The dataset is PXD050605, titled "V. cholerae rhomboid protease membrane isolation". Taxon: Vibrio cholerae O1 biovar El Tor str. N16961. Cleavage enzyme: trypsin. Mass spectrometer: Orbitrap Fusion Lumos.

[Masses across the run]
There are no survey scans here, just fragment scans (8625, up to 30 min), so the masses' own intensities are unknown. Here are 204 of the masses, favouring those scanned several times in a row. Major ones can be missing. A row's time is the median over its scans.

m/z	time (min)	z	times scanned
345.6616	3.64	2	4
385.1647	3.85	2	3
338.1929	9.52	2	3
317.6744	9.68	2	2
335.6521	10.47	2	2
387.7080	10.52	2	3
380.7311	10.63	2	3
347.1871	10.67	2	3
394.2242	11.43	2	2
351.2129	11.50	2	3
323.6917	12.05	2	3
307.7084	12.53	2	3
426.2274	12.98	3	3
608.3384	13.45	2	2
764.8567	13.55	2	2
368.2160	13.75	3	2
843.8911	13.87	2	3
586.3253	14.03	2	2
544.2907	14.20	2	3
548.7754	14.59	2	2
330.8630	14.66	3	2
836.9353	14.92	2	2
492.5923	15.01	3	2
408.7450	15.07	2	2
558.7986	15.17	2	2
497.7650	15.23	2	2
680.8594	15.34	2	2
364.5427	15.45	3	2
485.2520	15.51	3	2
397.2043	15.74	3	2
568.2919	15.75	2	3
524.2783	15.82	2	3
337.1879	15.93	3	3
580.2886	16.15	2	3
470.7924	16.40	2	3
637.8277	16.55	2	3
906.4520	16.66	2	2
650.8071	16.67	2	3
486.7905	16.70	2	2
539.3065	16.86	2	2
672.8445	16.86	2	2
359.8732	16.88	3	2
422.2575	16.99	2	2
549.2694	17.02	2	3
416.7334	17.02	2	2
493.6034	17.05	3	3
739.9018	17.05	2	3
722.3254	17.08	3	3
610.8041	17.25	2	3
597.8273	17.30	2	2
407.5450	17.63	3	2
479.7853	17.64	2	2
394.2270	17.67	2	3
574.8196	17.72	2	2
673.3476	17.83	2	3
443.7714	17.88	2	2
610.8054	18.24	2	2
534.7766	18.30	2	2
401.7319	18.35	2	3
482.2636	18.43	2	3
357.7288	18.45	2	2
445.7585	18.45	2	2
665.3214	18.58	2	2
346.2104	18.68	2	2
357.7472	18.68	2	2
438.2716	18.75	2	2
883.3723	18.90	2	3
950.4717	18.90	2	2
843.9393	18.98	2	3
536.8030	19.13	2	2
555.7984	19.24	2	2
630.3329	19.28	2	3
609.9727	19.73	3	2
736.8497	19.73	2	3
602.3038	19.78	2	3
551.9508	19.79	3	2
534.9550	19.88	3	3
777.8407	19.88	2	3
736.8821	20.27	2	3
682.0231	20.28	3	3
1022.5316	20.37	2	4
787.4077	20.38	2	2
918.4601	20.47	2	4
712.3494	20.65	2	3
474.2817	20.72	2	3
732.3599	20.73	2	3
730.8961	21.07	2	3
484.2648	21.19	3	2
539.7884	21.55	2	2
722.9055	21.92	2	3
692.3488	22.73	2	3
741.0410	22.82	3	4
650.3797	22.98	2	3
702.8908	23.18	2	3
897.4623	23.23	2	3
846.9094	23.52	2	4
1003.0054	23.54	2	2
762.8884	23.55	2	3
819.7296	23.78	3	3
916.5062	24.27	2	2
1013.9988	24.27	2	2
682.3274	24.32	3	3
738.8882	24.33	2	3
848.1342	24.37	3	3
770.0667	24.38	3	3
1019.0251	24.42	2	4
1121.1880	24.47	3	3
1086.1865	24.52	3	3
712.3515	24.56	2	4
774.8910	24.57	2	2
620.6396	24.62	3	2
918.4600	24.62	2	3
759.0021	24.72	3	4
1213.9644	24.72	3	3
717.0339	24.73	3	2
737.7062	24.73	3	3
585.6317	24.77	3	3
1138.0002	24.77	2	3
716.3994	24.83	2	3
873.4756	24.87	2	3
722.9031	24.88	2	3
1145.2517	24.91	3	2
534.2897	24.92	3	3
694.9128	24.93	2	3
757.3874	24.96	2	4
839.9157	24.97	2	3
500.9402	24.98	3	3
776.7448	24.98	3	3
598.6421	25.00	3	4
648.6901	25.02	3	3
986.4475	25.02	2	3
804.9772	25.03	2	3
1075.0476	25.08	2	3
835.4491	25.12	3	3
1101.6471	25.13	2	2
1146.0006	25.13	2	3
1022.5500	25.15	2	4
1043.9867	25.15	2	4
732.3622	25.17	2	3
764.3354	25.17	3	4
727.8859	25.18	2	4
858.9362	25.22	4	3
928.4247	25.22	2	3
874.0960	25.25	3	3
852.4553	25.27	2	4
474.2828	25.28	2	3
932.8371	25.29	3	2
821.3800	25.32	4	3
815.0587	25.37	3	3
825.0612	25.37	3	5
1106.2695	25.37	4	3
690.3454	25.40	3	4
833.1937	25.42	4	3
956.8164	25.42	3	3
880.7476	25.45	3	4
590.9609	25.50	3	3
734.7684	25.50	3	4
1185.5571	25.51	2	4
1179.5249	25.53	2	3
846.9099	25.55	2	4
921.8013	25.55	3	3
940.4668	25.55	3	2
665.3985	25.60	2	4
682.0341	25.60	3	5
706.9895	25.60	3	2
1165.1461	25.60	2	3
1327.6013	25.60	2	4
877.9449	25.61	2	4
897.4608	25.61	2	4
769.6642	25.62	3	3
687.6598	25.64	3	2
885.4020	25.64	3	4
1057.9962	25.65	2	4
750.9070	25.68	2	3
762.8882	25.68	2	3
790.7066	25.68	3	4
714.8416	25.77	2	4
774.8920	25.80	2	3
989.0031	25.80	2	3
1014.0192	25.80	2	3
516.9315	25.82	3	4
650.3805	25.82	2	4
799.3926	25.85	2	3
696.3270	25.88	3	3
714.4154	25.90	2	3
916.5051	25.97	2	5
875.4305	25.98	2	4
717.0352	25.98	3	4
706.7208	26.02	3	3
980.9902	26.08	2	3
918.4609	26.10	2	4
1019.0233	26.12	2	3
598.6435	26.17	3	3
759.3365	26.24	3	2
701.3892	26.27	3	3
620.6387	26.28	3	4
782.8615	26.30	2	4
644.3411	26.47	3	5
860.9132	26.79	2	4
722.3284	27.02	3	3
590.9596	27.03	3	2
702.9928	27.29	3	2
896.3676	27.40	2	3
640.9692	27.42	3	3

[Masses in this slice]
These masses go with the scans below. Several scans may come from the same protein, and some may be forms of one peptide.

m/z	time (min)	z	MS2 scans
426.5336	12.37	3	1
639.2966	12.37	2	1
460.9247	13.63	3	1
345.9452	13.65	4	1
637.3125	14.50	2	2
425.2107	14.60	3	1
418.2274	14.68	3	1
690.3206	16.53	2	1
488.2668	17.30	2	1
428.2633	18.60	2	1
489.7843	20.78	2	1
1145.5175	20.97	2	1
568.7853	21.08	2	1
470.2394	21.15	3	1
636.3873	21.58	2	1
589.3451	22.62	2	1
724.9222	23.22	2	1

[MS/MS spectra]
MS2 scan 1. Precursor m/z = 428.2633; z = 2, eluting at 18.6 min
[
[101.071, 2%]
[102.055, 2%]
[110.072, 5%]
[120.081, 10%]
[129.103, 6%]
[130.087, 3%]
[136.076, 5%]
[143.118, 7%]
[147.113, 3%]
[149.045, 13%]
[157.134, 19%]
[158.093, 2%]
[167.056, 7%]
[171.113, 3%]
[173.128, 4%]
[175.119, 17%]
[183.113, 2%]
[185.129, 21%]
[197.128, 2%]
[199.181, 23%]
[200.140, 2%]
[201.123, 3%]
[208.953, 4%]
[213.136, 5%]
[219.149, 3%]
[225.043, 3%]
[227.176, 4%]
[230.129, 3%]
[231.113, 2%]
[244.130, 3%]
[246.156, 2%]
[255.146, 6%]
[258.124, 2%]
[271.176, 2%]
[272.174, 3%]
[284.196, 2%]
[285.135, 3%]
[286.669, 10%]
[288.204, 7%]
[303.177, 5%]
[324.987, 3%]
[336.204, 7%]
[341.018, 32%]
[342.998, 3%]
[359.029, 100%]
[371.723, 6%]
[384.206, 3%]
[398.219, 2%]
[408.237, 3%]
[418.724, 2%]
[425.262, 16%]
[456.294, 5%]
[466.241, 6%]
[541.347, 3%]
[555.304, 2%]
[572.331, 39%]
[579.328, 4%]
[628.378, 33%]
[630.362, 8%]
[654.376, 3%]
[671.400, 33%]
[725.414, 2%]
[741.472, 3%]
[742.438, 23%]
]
Fragment ions: 175.119 y1+ +R, 288.204 y2+ +L, 425.262 y3+ +H, 572.331 y4+ +F, 286.669 y4++, 671.400 y5+ +V, 336.204 y5++, 742.438 y6+ +A, 371.723 y6++, 185.129 b2+ +LA, 284.196 b3+ +V, 158.093 y1-NH3+, 271.176 y2-NH3+, 408.237 y3-NH3+, 555.304 y4-NH3+, 654.376 y5-NH3+, 725.414 y6-NH3+, 157.134 a2+, 143.118 int AV-CO, 171.113 int AV, 285.135 int FH, 384.206 int VFH, 398.219 int FHL, 110.072 immonium H, 120.081 immonium F
Candidates:
1. LAVFHLR 0.99
Protein: Ribonucleoside-diphosphate reductase (VC_1256, Q9KSK0)

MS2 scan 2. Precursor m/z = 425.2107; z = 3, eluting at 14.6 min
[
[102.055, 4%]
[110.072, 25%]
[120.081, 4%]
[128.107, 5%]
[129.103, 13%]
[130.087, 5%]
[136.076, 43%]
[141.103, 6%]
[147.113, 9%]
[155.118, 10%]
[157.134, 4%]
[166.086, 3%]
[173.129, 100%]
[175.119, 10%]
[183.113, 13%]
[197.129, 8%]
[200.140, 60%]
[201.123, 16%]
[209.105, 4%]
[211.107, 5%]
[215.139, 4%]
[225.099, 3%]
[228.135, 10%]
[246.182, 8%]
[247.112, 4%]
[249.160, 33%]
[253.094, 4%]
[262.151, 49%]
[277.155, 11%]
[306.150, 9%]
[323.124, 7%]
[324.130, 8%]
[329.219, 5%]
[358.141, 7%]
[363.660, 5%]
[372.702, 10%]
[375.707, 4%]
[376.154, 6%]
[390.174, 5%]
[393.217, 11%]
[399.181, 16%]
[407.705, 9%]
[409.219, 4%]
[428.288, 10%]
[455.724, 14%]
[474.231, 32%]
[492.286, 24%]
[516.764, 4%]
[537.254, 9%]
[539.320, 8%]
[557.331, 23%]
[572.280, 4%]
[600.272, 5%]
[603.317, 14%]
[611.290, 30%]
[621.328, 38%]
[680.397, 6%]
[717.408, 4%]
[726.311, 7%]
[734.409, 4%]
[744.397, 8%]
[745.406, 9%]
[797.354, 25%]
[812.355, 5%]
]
Fragment ions: 175.119 y1+ +R, 262.151 y2+ +S, 474.231 y4+ +PD, 611.290 y5+ +H, 306.150 y5++, 726.311 y6+ +D, 363.660 y6++, 797.354 y7+ +A, 399.181 y7++, 455.724 y8++ +L, 537.254 y9++ +Y, 201.123 b2+ +SI, 390.174 y7-H2O++, 183.113 b2-H2O+, 173.129 a2+, 225.099 int DH-CO, 249.160 int IY-CO, 253.094 int DH, 277.155 int IY, 324.130 int ADH, 110.072 immonium H, 136.076 immonium Y
Candidates:
1. SIYLADHPDSR 0.99
Protein: HDOD domain-containing protein (VC_A0034, Q9KND1)
Probably co-isolated: NLEVM(+15.99)VK (2+, m/z 424.73): 147.113 y1+, 228.135 b2+, 246.182 y2+, 393.217 y3+, 492.286 y4+, 621.328 y5+, 734.409 y6+

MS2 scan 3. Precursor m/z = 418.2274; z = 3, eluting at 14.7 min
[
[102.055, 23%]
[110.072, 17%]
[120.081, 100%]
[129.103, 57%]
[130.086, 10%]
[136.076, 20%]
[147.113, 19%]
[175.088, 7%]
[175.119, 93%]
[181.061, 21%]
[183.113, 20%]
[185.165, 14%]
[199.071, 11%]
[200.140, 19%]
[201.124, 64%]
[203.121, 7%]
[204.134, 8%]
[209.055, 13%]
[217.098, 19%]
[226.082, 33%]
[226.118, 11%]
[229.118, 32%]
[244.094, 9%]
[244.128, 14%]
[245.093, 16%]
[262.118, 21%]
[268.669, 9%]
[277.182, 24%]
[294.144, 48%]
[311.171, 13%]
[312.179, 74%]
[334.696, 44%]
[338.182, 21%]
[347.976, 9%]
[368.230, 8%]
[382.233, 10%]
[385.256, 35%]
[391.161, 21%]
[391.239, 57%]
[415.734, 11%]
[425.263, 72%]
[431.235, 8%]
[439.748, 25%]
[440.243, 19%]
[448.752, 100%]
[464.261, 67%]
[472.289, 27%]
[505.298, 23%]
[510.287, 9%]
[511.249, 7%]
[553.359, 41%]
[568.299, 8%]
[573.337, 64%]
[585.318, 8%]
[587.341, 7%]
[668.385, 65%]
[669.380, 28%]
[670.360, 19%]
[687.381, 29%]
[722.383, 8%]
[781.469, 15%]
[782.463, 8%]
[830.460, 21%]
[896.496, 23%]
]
Fragment ions: 175.119 y1+ +R, 312.179 y2+ +H, 425.263 y3+ +I, 553.359 y4+ +K, 277.182 y4++, 668.385 y5+ +D, 334.696 y5++, 781.469 y6+ +L, 391.239 y6++, 896.496 y7+ +D, 448.752 y7++, 505.298 y8++ +I, 244.094 b2+ +EN, 268.669 y4-NH3++, 382.233 y6-H2O++, 439.748 y7-H2O++, 440.243 y7-NH3++, 226.082 b2-H2O+, 102.055 a1+, 201.124 int ID-CO, 229.118 int ID, 244.128 int DK, 110.072 immonium H
Candidates:
1. ENIDLDKIHR 0.99
Protein: Ribonucleoside-diphosphate reductase (VC_1256, Q9KSK0)

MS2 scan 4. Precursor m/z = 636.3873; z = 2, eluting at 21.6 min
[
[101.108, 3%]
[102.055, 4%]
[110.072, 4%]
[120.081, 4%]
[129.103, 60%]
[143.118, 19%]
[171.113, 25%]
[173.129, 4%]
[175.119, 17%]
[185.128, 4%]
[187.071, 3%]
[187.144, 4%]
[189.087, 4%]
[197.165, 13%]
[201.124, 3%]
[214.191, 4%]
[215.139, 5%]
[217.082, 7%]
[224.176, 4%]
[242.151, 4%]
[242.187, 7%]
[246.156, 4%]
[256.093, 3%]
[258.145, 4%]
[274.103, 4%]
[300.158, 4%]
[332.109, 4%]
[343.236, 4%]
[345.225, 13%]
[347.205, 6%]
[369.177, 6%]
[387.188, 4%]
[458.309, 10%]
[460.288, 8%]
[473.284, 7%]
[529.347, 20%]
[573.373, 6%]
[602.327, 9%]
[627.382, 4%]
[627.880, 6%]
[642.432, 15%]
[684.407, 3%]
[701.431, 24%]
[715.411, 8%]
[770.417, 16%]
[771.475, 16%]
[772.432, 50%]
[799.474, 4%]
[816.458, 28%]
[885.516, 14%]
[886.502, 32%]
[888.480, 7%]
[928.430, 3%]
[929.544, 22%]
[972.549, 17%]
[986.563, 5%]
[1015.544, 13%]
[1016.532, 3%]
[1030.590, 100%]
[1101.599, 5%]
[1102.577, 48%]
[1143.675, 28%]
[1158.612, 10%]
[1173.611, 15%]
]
Fragment ions: 175.119 y1+ +R, 246.156 y2+ +A, 347.205 y3+ +T, 460.288 y4+ +L, 573.373 y5+ +I, 701.431 y6+ +Q, 816.458 y7+ +D, 929.544 y8+ +L, 1030.590 y9+ +T, 1143.675 y10+ +I, 242.187 b2+ +KI, 343.236 b3+ +T, 684.407 y6-NH3+, 224.176 b2-H2O+, 101.108 a1+, 214.191 a2+, 627.382 parent-H2O++, 627.880 parent-NH3++
Candidates:
1. KITLDQILTAR 0.99
Protein: HDOD domain-containing protein (VC_A0034, Q9KND1)
Probably co-isolated: VASEDELAIGLR (2+, m/z 636.84): 171.113 b2+, 258.145 b3+, 345.225 y3+, 387.188 b4+, 458.309 y4+, 529.347 y5+, 642.432 y6+, 771.475 y7+, 886.502 y8+, 1015.544 y9+, 1102.577 y10+, 1173.611 y11+

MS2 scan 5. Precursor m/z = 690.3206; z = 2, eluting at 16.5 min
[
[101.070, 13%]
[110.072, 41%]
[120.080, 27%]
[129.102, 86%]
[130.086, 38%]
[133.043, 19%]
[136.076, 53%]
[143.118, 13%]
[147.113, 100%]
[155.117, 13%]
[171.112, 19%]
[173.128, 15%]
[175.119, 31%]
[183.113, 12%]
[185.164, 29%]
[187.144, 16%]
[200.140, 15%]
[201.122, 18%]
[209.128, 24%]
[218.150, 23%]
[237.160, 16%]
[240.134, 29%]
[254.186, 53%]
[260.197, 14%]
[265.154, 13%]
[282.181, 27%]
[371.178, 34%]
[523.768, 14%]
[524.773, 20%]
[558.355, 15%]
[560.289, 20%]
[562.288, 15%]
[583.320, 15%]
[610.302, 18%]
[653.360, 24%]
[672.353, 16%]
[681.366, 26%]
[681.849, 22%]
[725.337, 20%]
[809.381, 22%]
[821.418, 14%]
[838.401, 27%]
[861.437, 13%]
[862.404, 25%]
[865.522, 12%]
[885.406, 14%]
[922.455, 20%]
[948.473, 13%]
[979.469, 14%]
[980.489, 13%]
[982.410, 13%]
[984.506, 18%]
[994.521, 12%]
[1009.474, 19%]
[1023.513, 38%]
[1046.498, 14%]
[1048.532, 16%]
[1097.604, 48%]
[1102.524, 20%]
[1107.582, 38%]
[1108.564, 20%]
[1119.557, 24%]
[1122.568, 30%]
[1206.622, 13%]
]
Fragment ions: 147.113 y1+ +K, 218.150 y2+ +A, 725.337 y6+, 862.404 y7+ +H, 1009.474 y8+ +F, 1122.568 y9+ +L, 610.302 y10++ +P, 371.178 b3+ +C(+57.02)PL, 885.406 b7+, 129.102 y1-H2O+, 130.086 y1-NH3+, 200.140 y2-H2O+, 201.122 y2-NH3+, 982.410 b8-NH3+, 133.043 a1+, 110.072 immonium H, 120.080 immonium F, 136.076 immonium Y
Candidates:
1. C(+57.02)PLFHETNYAK 0.90
Protein: Ribonucleoside-diphosphate reductase (VC_1256, Q9KSK0)

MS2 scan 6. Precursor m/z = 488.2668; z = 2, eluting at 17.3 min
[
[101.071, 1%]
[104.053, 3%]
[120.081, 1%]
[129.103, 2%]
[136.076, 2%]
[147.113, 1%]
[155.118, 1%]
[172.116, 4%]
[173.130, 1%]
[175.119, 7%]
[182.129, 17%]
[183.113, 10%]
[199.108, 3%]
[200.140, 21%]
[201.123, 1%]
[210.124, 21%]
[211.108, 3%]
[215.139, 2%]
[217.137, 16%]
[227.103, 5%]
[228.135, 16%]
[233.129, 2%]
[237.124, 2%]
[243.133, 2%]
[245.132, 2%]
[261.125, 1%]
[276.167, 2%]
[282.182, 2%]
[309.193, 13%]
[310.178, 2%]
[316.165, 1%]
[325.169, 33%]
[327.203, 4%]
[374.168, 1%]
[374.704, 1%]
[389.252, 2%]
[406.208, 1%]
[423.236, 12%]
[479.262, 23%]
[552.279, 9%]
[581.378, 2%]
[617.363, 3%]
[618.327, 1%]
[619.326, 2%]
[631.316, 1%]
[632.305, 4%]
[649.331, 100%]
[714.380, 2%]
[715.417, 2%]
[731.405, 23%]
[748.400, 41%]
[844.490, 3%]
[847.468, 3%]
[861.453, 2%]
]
Fragment ions: 175.119 y1+ +R, 276.167 y2+ +T, 423.236 y3+ +F, 552.279 y4+ +E, 649.331 y5+ +P, 325.169 y5++, 748.400 y6+ +V, 374.704 y6++, 847.468 y7+ +V, 228.135 b2+ +QV, 327.203 b3+ +V, 406.208 y3-NH3+, 631.316 y5-H2O+, 632.305 y5-NH3+, 316.165 y5-H2O++, 210.124 b2-H2O+, 211.108 b2-NH3+, 309.193 b3-H2O+, 310.178 b3-NH3+, 101.071 a1+, 200.140 a2+, 479.262 parent-H2O++, 199.108 int PE-CO, 227.103 int PE, 120.081 immonium F
Candidates:
1. QVVPEFTR 0.99
Protein: Ribonucleoside-diphosphate reductase (VC_1256, Q9KSK0)

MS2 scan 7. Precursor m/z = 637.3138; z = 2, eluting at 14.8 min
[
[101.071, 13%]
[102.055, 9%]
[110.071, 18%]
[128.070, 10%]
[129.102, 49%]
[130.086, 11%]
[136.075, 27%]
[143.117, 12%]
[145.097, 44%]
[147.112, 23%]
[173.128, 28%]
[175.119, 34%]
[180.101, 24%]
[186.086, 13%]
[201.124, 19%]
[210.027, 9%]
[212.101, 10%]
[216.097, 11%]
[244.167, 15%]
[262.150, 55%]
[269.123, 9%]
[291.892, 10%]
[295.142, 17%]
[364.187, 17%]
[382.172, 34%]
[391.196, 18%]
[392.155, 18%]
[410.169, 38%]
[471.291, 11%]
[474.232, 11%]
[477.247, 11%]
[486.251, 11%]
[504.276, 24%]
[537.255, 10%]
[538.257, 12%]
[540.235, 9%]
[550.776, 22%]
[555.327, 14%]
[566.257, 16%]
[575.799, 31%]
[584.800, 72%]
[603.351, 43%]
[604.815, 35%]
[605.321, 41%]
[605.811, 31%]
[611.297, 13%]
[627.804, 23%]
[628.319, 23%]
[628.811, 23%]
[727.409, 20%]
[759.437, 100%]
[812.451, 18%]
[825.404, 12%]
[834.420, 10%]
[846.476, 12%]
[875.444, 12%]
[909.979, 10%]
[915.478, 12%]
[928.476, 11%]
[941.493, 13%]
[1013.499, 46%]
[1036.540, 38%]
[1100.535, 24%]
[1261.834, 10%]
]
Same neutral mass as scan 2, in a different charge state and at about the same time. Recurring here: scan 2's b2+, y1+, y2+, y4+, y5+ and y9++.
Fragment ions: 175.119 y1+ +R, 262.150 y2+ +S, 474.232 y4+ +PD, 611.297 y5+ +H, 537.255 y9++, 201.124 b2+ +SI, 364.187 b3+ +Y, 173.128 a2+, 110.071 immonium H, 136.075 immonium Y
Candidates:
1. SIYLADHPDSR 0.99
Protein: HDOD domain-containing protein (VC_A0034, Q9KND1)

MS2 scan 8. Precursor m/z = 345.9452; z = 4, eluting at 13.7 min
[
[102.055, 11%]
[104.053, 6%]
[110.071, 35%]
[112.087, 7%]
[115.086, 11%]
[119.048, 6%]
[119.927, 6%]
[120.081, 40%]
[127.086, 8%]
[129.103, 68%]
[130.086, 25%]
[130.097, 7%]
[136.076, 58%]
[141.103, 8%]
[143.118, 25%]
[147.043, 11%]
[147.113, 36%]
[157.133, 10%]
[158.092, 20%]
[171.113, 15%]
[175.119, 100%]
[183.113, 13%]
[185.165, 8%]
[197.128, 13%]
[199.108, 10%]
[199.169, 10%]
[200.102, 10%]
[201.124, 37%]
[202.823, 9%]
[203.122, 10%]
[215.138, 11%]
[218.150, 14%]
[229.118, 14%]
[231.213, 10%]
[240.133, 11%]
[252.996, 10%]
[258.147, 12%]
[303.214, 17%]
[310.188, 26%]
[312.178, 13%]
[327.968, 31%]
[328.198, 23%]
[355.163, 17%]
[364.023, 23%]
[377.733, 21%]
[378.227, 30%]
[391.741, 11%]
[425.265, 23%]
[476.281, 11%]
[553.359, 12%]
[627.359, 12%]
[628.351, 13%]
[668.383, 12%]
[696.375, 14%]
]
Relative to scan 3, this peptide measures about 128.09 Da heavier. Recurring here: scan 3's y1+, y2+, y3+, y4+ and y5+.
Fragment ions: 175.119 y1+ +R, 312.178 y2+ +H, 425.265 y3+ +I, 553.359 y4+ +K, 668.383 y5+ +D, 258.147 b2+ +KE, 158.092 y1-NH3+, 240.133 b2-H2O+, 355.163 b3-NH3+, 102.055 immonium E, 110.071 immonium H, 112.087 immonium R-NH3
Candidates:
1. KENIDLDKIHR 0.99
Protein: Ribonucleoside-diphosphate reductase (VC_1256, Q9KSK0)

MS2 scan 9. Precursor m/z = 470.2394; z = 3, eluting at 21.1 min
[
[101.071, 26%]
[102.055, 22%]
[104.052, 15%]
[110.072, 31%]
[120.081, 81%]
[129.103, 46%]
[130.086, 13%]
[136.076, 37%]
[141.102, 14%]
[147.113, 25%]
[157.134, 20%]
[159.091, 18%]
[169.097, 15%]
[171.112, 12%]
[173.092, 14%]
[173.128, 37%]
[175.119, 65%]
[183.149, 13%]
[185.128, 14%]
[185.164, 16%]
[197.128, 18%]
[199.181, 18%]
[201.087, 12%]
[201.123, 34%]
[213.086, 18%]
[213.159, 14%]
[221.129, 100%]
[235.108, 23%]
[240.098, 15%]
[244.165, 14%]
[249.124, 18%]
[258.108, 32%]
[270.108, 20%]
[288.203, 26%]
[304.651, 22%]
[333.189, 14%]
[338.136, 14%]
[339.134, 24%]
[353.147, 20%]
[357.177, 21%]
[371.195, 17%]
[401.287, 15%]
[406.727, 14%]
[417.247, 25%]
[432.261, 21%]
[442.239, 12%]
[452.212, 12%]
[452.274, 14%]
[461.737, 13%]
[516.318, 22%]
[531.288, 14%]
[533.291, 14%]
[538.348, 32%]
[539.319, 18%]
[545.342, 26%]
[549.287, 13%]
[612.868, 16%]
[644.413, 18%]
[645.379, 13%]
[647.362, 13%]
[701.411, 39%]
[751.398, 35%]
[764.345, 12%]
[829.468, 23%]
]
Fragment ions: 175.119 y1+ +R, 288.203 y2+ +L, 401.287 y3+ +L, 538.348 y4+ +H, 701.411 y5+ +Y, 829.468 y6+ +Q, 249.124 b2+ +TF, 406.727 y6-NH3++, 221.129 a2+, 101.071 immonium Q, 102.055 immonium E, 104.052 immonium M, 110.072 immonium H, 120.081 immonium F, 136.076 immonium Y
Candidates:
1. TFEAMQYHLLR 0.99
Protein: Ribonucleoside-diphosphate reductase (VC_1256, Q9KSK0)

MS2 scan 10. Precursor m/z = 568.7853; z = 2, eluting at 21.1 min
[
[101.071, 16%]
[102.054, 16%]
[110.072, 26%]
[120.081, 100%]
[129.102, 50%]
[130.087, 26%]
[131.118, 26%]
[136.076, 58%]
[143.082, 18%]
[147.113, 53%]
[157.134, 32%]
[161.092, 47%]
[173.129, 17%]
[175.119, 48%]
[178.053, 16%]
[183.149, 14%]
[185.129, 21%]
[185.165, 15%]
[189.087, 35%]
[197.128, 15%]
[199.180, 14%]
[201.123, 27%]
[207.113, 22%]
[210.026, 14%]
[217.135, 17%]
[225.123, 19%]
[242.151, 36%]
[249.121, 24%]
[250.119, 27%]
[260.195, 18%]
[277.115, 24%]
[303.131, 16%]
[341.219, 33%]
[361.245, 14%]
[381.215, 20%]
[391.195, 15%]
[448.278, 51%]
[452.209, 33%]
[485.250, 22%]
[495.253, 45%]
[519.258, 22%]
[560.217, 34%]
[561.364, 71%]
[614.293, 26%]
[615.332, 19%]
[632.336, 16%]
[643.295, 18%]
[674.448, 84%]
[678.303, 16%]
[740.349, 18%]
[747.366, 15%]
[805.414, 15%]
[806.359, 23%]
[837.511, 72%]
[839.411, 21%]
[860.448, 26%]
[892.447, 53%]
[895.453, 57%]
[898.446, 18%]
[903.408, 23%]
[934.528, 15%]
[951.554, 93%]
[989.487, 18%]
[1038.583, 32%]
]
Fragment ions: 147.113 y1+ +K, 260.195 y2+ +I, 805.414 y7+, 892.447 y8+ +S, 989.487 y9+ +P, 495.253 y9++, 129.102 y1-H2O+, 130.087 y1-NH3+, 217.135 a2+, 102.054 immonium E, 120.081 immonium F
Candidates:
1. FPSEMVDAIK 0.99
Protein: HDOD domain-containing protein (VC_A0034, Q9KND1)

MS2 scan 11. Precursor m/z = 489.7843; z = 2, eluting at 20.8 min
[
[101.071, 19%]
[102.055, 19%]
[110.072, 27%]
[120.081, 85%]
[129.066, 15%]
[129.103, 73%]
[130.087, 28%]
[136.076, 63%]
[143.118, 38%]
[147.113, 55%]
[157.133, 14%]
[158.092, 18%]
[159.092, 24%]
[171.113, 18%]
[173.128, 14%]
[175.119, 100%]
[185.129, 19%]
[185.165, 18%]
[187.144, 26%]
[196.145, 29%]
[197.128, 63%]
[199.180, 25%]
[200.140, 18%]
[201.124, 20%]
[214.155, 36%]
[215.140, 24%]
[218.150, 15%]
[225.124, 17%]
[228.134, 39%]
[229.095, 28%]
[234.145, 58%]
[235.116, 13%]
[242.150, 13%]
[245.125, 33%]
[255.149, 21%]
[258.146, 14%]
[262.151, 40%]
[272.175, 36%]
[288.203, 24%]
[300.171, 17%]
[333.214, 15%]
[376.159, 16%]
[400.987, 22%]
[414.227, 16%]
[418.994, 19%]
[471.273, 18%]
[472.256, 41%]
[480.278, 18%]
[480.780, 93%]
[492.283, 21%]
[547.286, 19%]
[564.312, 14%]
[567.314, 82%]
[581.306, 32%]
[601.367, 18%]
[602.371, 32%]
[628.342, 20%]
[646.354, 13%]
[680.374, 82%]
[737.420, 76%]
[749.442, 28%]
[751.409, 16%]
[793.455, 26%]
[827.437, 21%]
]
Fragment ions: 147.113 y1+ +K, 234.145 y2+ +S, 333.214 y3+ +V, 480.278 y4+ +F, 567.314 y5+ +S, 737.420 y7+ +GL, 242.150 b2+ +QL, 646.354 b6+, 129.103 y1-H2O+, 130.087 y1-NH3+, 225.124 b2-NH3+, 628.342 b6-H2O+, 101.071 a1+, 214.155 a2+, 480.780 parent-H2O++, 258.146 int GLS, 120.081 immonium F
Candidates:
1. QLGLSFVSK 0.99
Protein: Transcriptional regulator (VC_1825, Q9KR22)

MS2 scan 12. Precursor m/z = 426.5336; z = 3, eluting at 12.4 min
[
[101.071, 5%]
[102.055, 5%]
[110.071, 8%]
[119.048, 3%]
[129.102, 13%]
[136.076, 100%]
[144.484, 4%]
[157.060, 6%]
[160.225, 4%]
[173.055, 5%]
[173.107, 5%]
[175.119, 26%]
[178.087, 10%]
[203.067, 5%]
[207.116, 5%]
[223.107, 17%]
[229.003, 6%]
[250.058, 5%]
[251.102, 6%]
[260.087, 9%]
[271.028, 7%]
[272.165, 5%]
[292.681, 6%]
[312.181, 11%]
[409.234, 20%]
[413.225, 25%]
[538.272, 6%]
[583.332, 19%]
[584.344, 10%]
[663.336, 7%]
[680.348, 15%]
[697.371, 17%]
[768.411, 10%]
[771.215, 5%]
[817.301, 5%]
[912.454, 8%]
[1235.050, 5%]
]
Fragment ions: 175.119 y1+ +R, 312.181 y2+ +H, 413.225 y3+ +T, 207.116 y3++, 583.332 y5+ +GL, 697.371 y6+ +N, 768.411 y7+ +A, 912.454 y9+ +GS, 251.102 b2+ +YS, 680.348 y6-NH3+, 223.107 a2+, 173.055 int DG, 203.067 int SD, 260.087 int SDG, 110.071 immonium H, 136.076 immonium Y
Candidates:
1. YSDGSANGLTHR 0.99
Protein: Ribonucleoside-diphosphate reductase (VC_1256, Q9KSK0)

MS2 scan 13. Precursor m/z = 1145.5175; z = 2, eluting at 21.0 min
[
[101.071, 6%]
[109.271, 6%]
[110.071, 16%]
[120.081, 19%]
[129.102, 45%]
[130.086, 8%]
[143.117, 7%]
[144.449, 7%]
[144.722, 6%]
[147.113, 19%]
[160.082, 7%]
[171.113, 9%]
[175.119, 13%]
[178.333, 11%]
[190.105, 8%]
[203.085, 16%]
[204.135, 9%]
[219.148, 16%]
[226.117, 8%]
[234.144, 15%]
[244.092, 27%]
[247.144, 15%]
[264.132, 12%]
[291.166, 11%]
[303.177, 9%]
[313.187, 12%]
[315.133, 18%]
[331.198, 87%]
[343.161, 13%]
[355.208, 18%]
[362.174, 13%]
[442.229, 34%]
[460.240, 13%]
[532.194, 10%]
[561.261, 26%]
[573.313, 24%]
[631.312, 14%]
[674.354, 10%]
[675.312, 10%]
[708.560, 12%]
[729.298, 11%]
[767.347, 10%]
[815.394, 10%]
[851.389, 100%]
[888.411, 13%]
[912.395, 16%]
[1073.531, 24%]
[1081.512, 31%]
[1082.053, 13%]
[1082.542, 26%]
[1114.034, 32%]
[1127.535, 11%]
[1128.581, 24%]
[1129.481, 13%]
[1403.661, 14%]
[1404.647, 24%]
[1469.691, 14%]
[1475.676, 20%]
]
Fragment ions: 147.113 y1+ +K, 204.135 y2+ +G, 291.166 y3+ +S, 851.389 y8+, 1129.481 y10+ +YD, 247.144 b2+ +FV, 362.174 b3+ +D, 561.261 b5+ +QA, 674.354 b6+ +I, 129.102 y1-H2O+, 130.086 y1-NH3+, 815.394 b8-NH3+, 219.148 a2+, 313.187 int QAI, 315.133 int DQA, 343.161 int VDQ, 101.071 immonium Q, 120.081 immonium F
Candidates:
1. FVDQAISANTNYDPSNFDSGK 0.90
Protein: Ribonucleoside-diphosphate reductase (VC_1256, Q9KSK0)

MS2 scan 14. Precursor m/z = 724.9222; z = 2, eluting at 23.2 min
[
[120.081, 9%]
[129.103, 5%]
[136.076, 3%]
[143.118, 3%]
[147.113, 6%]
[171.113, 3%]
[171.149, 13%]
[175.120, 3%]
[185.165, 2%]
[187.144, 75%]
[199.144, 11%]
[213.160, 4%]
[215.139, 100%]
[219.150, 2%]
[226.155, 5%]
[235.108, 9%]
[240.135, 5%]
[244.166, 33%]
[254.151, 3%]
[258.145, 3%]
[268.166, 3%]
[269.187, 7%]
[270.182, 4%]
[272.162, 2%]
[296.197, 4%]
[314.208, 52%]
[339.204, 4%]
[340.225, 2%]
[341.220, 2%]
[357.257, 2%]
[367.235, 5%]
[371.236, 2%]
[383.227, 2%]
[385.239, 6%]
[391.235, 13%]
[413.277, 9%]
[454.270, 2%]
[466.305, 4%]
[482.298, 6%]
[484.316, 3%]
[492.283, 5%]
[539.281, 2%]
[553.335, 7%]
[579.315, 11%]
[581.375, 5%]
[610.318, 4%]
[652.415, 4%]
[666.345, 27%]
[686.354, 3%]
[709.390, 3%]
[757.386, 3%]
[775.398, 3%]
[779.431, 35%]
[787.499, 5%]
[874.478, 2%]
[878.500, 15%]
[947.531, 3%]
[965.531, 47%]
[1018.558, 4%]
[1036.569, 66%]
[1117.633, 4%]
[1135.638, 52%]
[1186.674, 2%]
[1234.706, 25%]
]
Fragment ions: 147.113 y1+ +K, 244.166 y2+ +P, 391.235 y3+ +F, 492.283 y4+ +T, 579.315 y5+ +S, 666.345 y6+ +S, 779.431 y7+ +L, 878.500 y8+ +V, 965.531 y9+ +S, 1036.569 y10+ +A, 1135.638 y11+ +V, 1234.706 y12+ +V, 215.139 b2+ +TL, 314.208 b3+ +V, 413.277 b4+ +V, 484.316 b5+ +A, 129.103 y1-H2O+, 226.155 y2-H2O+, 1018.558 y10-H2O+, 1117.633 y11-H2O+, 296.197 b3-H2O+, 466.305 b5-H2O+, 553.335 b6-H2O+, 187.144 a2+, 143.118 int VA-CO, 171.113 int VA, 171.149 int VV-CO, 185.165 int LV-CO, 199.144 int VV, 213.160 int LV, 240.135 int VAS-H2O, 258.145 int VAS, 270.182 int VVA, 120.081 immonium F
Candidates:
1. TLVVASVLSSTFPK 0.99
Protein: HDOD domain-containing protein (VC_A0034, Q9KND1)

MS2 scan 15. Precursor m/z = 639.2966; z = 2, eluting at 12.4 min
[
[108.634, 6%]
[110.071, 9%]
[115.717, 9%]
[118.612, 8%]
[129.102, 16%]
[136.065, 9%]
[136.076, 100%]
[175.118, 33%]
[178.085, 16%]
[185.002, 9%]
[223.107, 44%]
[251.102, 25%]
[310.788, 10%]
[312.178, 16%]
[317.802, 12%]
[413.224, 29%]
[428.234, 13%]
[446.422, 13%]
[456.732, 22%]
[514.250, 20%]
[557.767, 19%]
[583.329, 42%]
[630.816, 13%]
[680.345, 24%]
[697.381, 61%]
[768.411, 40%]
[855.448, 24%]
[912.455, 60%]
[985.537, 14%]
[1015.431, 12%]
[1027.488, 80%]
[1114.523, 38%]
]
Same neutral mass as scan 12, in a different charge state and at about the same time. Recurring here: that scan's b2+, y1+, y2+, y3+, y5+, y6+, y7+ and y9+.
Fragment ions: 175.118 y1+ +R, 312.178 y2+ +H, 413.224 y3+ +T, 583.329 y5+ +GL, 697.381 y6+ +N, 768.411 y7+ +A, 855.448 y8+ +S, 912.455 y9+ +G, 456.732 y9++, 1027.488 y10+ +D, 514.250 y10++, 1114.523 y11+ +S, 557.767 y11++, 251.102 b2+ +YS, 680.345 y6-NH3+, 223.107 a2+, 110.071 immonium H, 136.076 immonium Y
Candidates:
1. YSDGSANGLTHR 0.99
Protein: Ribonucleoside-diphosphate reductase (VC_1256, Q9KSK0)

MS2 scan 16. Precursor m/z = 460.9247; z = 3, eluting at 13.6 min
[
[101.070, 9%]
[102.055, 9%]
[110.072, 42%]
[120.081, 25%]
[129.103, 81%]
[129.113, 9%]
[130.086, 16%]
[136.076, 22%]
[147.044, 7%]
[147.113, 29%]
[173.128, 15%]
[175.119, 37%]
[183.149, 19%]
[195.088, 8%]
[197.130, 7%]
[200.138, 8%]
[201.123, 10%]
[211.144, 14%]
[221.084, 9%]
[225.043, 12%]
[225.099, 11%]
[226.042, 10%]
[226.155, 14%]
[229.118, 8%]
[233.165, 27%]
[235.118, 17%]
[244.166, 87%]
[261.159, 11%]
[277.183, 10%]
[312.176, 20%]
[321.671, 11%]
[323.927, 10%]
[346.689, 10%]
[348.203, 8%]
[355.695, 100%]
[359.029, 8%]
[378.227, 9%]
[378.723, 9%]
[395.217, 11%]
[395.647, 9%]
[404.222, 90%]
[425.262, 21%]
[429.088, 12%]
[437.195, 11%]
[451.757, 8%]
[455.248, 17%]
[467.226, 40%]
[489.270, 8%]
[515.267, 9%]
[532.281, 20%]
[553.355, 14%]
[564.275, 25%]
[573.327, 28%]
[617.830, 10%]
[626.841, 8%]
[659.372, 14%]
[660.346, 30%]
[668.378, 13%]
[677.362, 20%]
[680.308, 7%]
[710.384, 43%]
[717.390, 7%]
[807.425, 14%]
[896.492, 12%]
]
The same neutral mass as scan 8, in a different charge state and at about the same time. Shared peaks include scan 8's y1+, y2+, y3+, y4+ and y5+.
Fragment ions: 175.119 y1+ +R, 312.176 y2+ +H, 425.262 y3+ +I, 553.355 y4+ +K, 277.183 y4++, 668.378 y5+ +D, 896.492 y7+ +DL, 626.841 y10++ +ENI, 617.830 y10-H2O++, 455.248 parent-NH3+++, 102.055 immonium E, 110.072 immonium H, 129.113 immonium R
Candidates:
1. KENIDLDKIHR 0.99
Protein: Ribonucleoside-diphosphate reductase (VC_1256, Q9KSK0)

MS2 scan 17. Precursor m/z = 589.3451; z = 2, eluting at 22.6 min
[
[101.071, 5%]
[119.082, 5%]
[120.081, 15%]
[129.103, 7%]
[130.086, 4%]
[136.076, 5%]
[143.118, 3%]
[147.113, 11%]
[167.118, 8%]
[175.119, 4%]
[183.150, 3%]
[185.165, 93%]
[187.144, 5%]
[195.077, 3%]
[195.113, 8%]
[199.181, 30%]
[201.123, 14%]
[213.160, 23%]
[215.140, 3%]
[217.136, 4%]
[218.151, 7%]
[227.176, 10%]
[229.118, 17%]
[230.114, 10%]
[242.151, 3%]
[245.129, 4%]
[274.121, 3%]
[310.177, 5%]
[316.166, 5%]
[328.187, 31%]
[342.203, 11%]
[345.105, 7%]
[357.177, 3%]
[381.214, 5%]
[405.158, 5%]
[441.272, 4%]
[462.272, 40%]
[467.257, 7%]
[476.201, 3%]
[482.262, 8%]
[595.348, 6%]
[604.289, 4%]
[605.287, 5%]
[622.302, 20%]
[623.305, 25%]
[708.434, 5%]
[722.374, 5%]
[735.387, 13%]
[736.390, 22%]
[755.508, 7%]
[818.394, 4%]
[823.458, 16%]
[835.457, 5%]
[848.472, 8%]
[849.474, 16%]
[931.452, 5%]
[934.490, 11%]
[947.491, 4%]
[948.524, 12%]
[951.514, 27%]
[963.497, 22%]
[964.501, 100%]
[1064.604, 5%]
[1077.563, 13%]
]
Fragment ions: 147.113 y1+ +K, 310.177 y2+ +Y, 381.214 y3+ +A, 482.262 y4+ +T, 595.348 y5+ +L, 708.434 y6+ +L, 823.458 y7+ +D, 951.514 y8+ +Q, 1064.604 y9+ +L, 227.176 b2+ +LL, 129.103 y1-H2O+, 130.086 y1-NH3+, 934.490 y8-NH3+, 467.257 y8-H2O++, 199.181 a2+, 101.071 immonium Q, 136.076 immonium Y
Candidates:
1. LLQDLLTAYK 0.99
Protein: Ribonucleoside-diphosphate reductase (VC_1256, Q9KSK0)
Probably co-isolated: VIDLIC(+57.02)PFAK (2+, m/z 588.33): 213.160 b2+, 218.151 y2+, 328.187 b3+, 441.272 b4+, 462.272 y4+, 622.302 y5+, 735.387 y6+, 848.472 y7+, 963.497 y8+

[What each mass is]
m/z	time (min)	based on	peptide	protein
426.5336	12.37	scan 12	YSDGSANGLTHR	Ribonucleoside-diphosphate reductase (Q9KSK0)
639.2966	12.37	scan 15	YSDGSANGLTHR	Ribonucleoside-diphosphate reductase (Q9KSK0)
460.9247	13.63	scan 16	KENIDLDKIHR	Ribonucleoside-diphosphate reductase (Q9KSK0)
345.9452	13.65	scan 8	KENIDLDKIHR	Ribonucleoside-diphosphate reductase (Q9KSK0)
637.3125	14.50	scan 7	SIYLADHPDSR	HDOD domain-containing protein (Q9KND1)
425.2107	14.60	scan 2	SIYLADHPDSR	HDOD domain-containing protein (Q9KND1)
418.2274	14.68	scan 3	ENIDLDKIHR	Ribonucleoside-diphosphate reductase (Q9KSK0)
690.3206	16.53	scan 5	C(+57.02)PLFHETNYAK	Ribonucleoside-diphosphate reductase (Q9KSK0)
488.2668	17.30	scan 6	QVVPEFTR	Ribonucleoside-diphosphate reductase (Q9KSK0)
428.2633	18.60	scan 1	LAVFHLR	Ribonucleoside-diphosphate reductase (Q9KSK0)
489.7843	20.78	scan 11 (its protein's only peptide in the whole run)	QLGLSFVSK	Transcriptional regulator (Q9KR22) (rests on one peptide)
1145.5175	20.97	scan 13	FVDQAISANTNYDPSNFDSGK	Ribonucleoside-diphosphate reductase (Q9KSK0)
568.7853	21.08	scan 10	FPSEMVDAIK	HDOD domain-containing protein (Q9KND1)
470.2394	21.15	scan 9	TFEAMQYHLLR	Ribonucleoside-diphosphate reductase (Q9KSK0)
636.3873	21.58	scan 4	KITLDQILTAR	HDOD domain-containing protein (Q9KND1)
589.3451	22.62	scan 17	LLQDLLTAYK	Ribonucleoside-diphosphate reductase (Q9KSK0)
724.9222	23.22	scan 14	TLVVASVLSSTFPK	HDOD domain-containing protein (Q9KND1)

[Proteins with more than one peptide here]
- Scans 1, 3, 5, 6, 8, 9, 12, 13, 15, 16 and 17: 9 peptides of Ribonucleoside-diphosphate reductase (VC_1256, Q9KSK0). These scans cover residues 14-24, 84-90, 531-553, 565-575, 654-661, 688-708 and 714-723 of its 761 residues.
- Scans 2, 4, 7, 10 and 14: 4 peptides of HDOD domain-containing protein (VC_A0034, Q9KND1). These scans cover residues 54-64, 97-110, 204-213 and 251-261 of its 290 residues.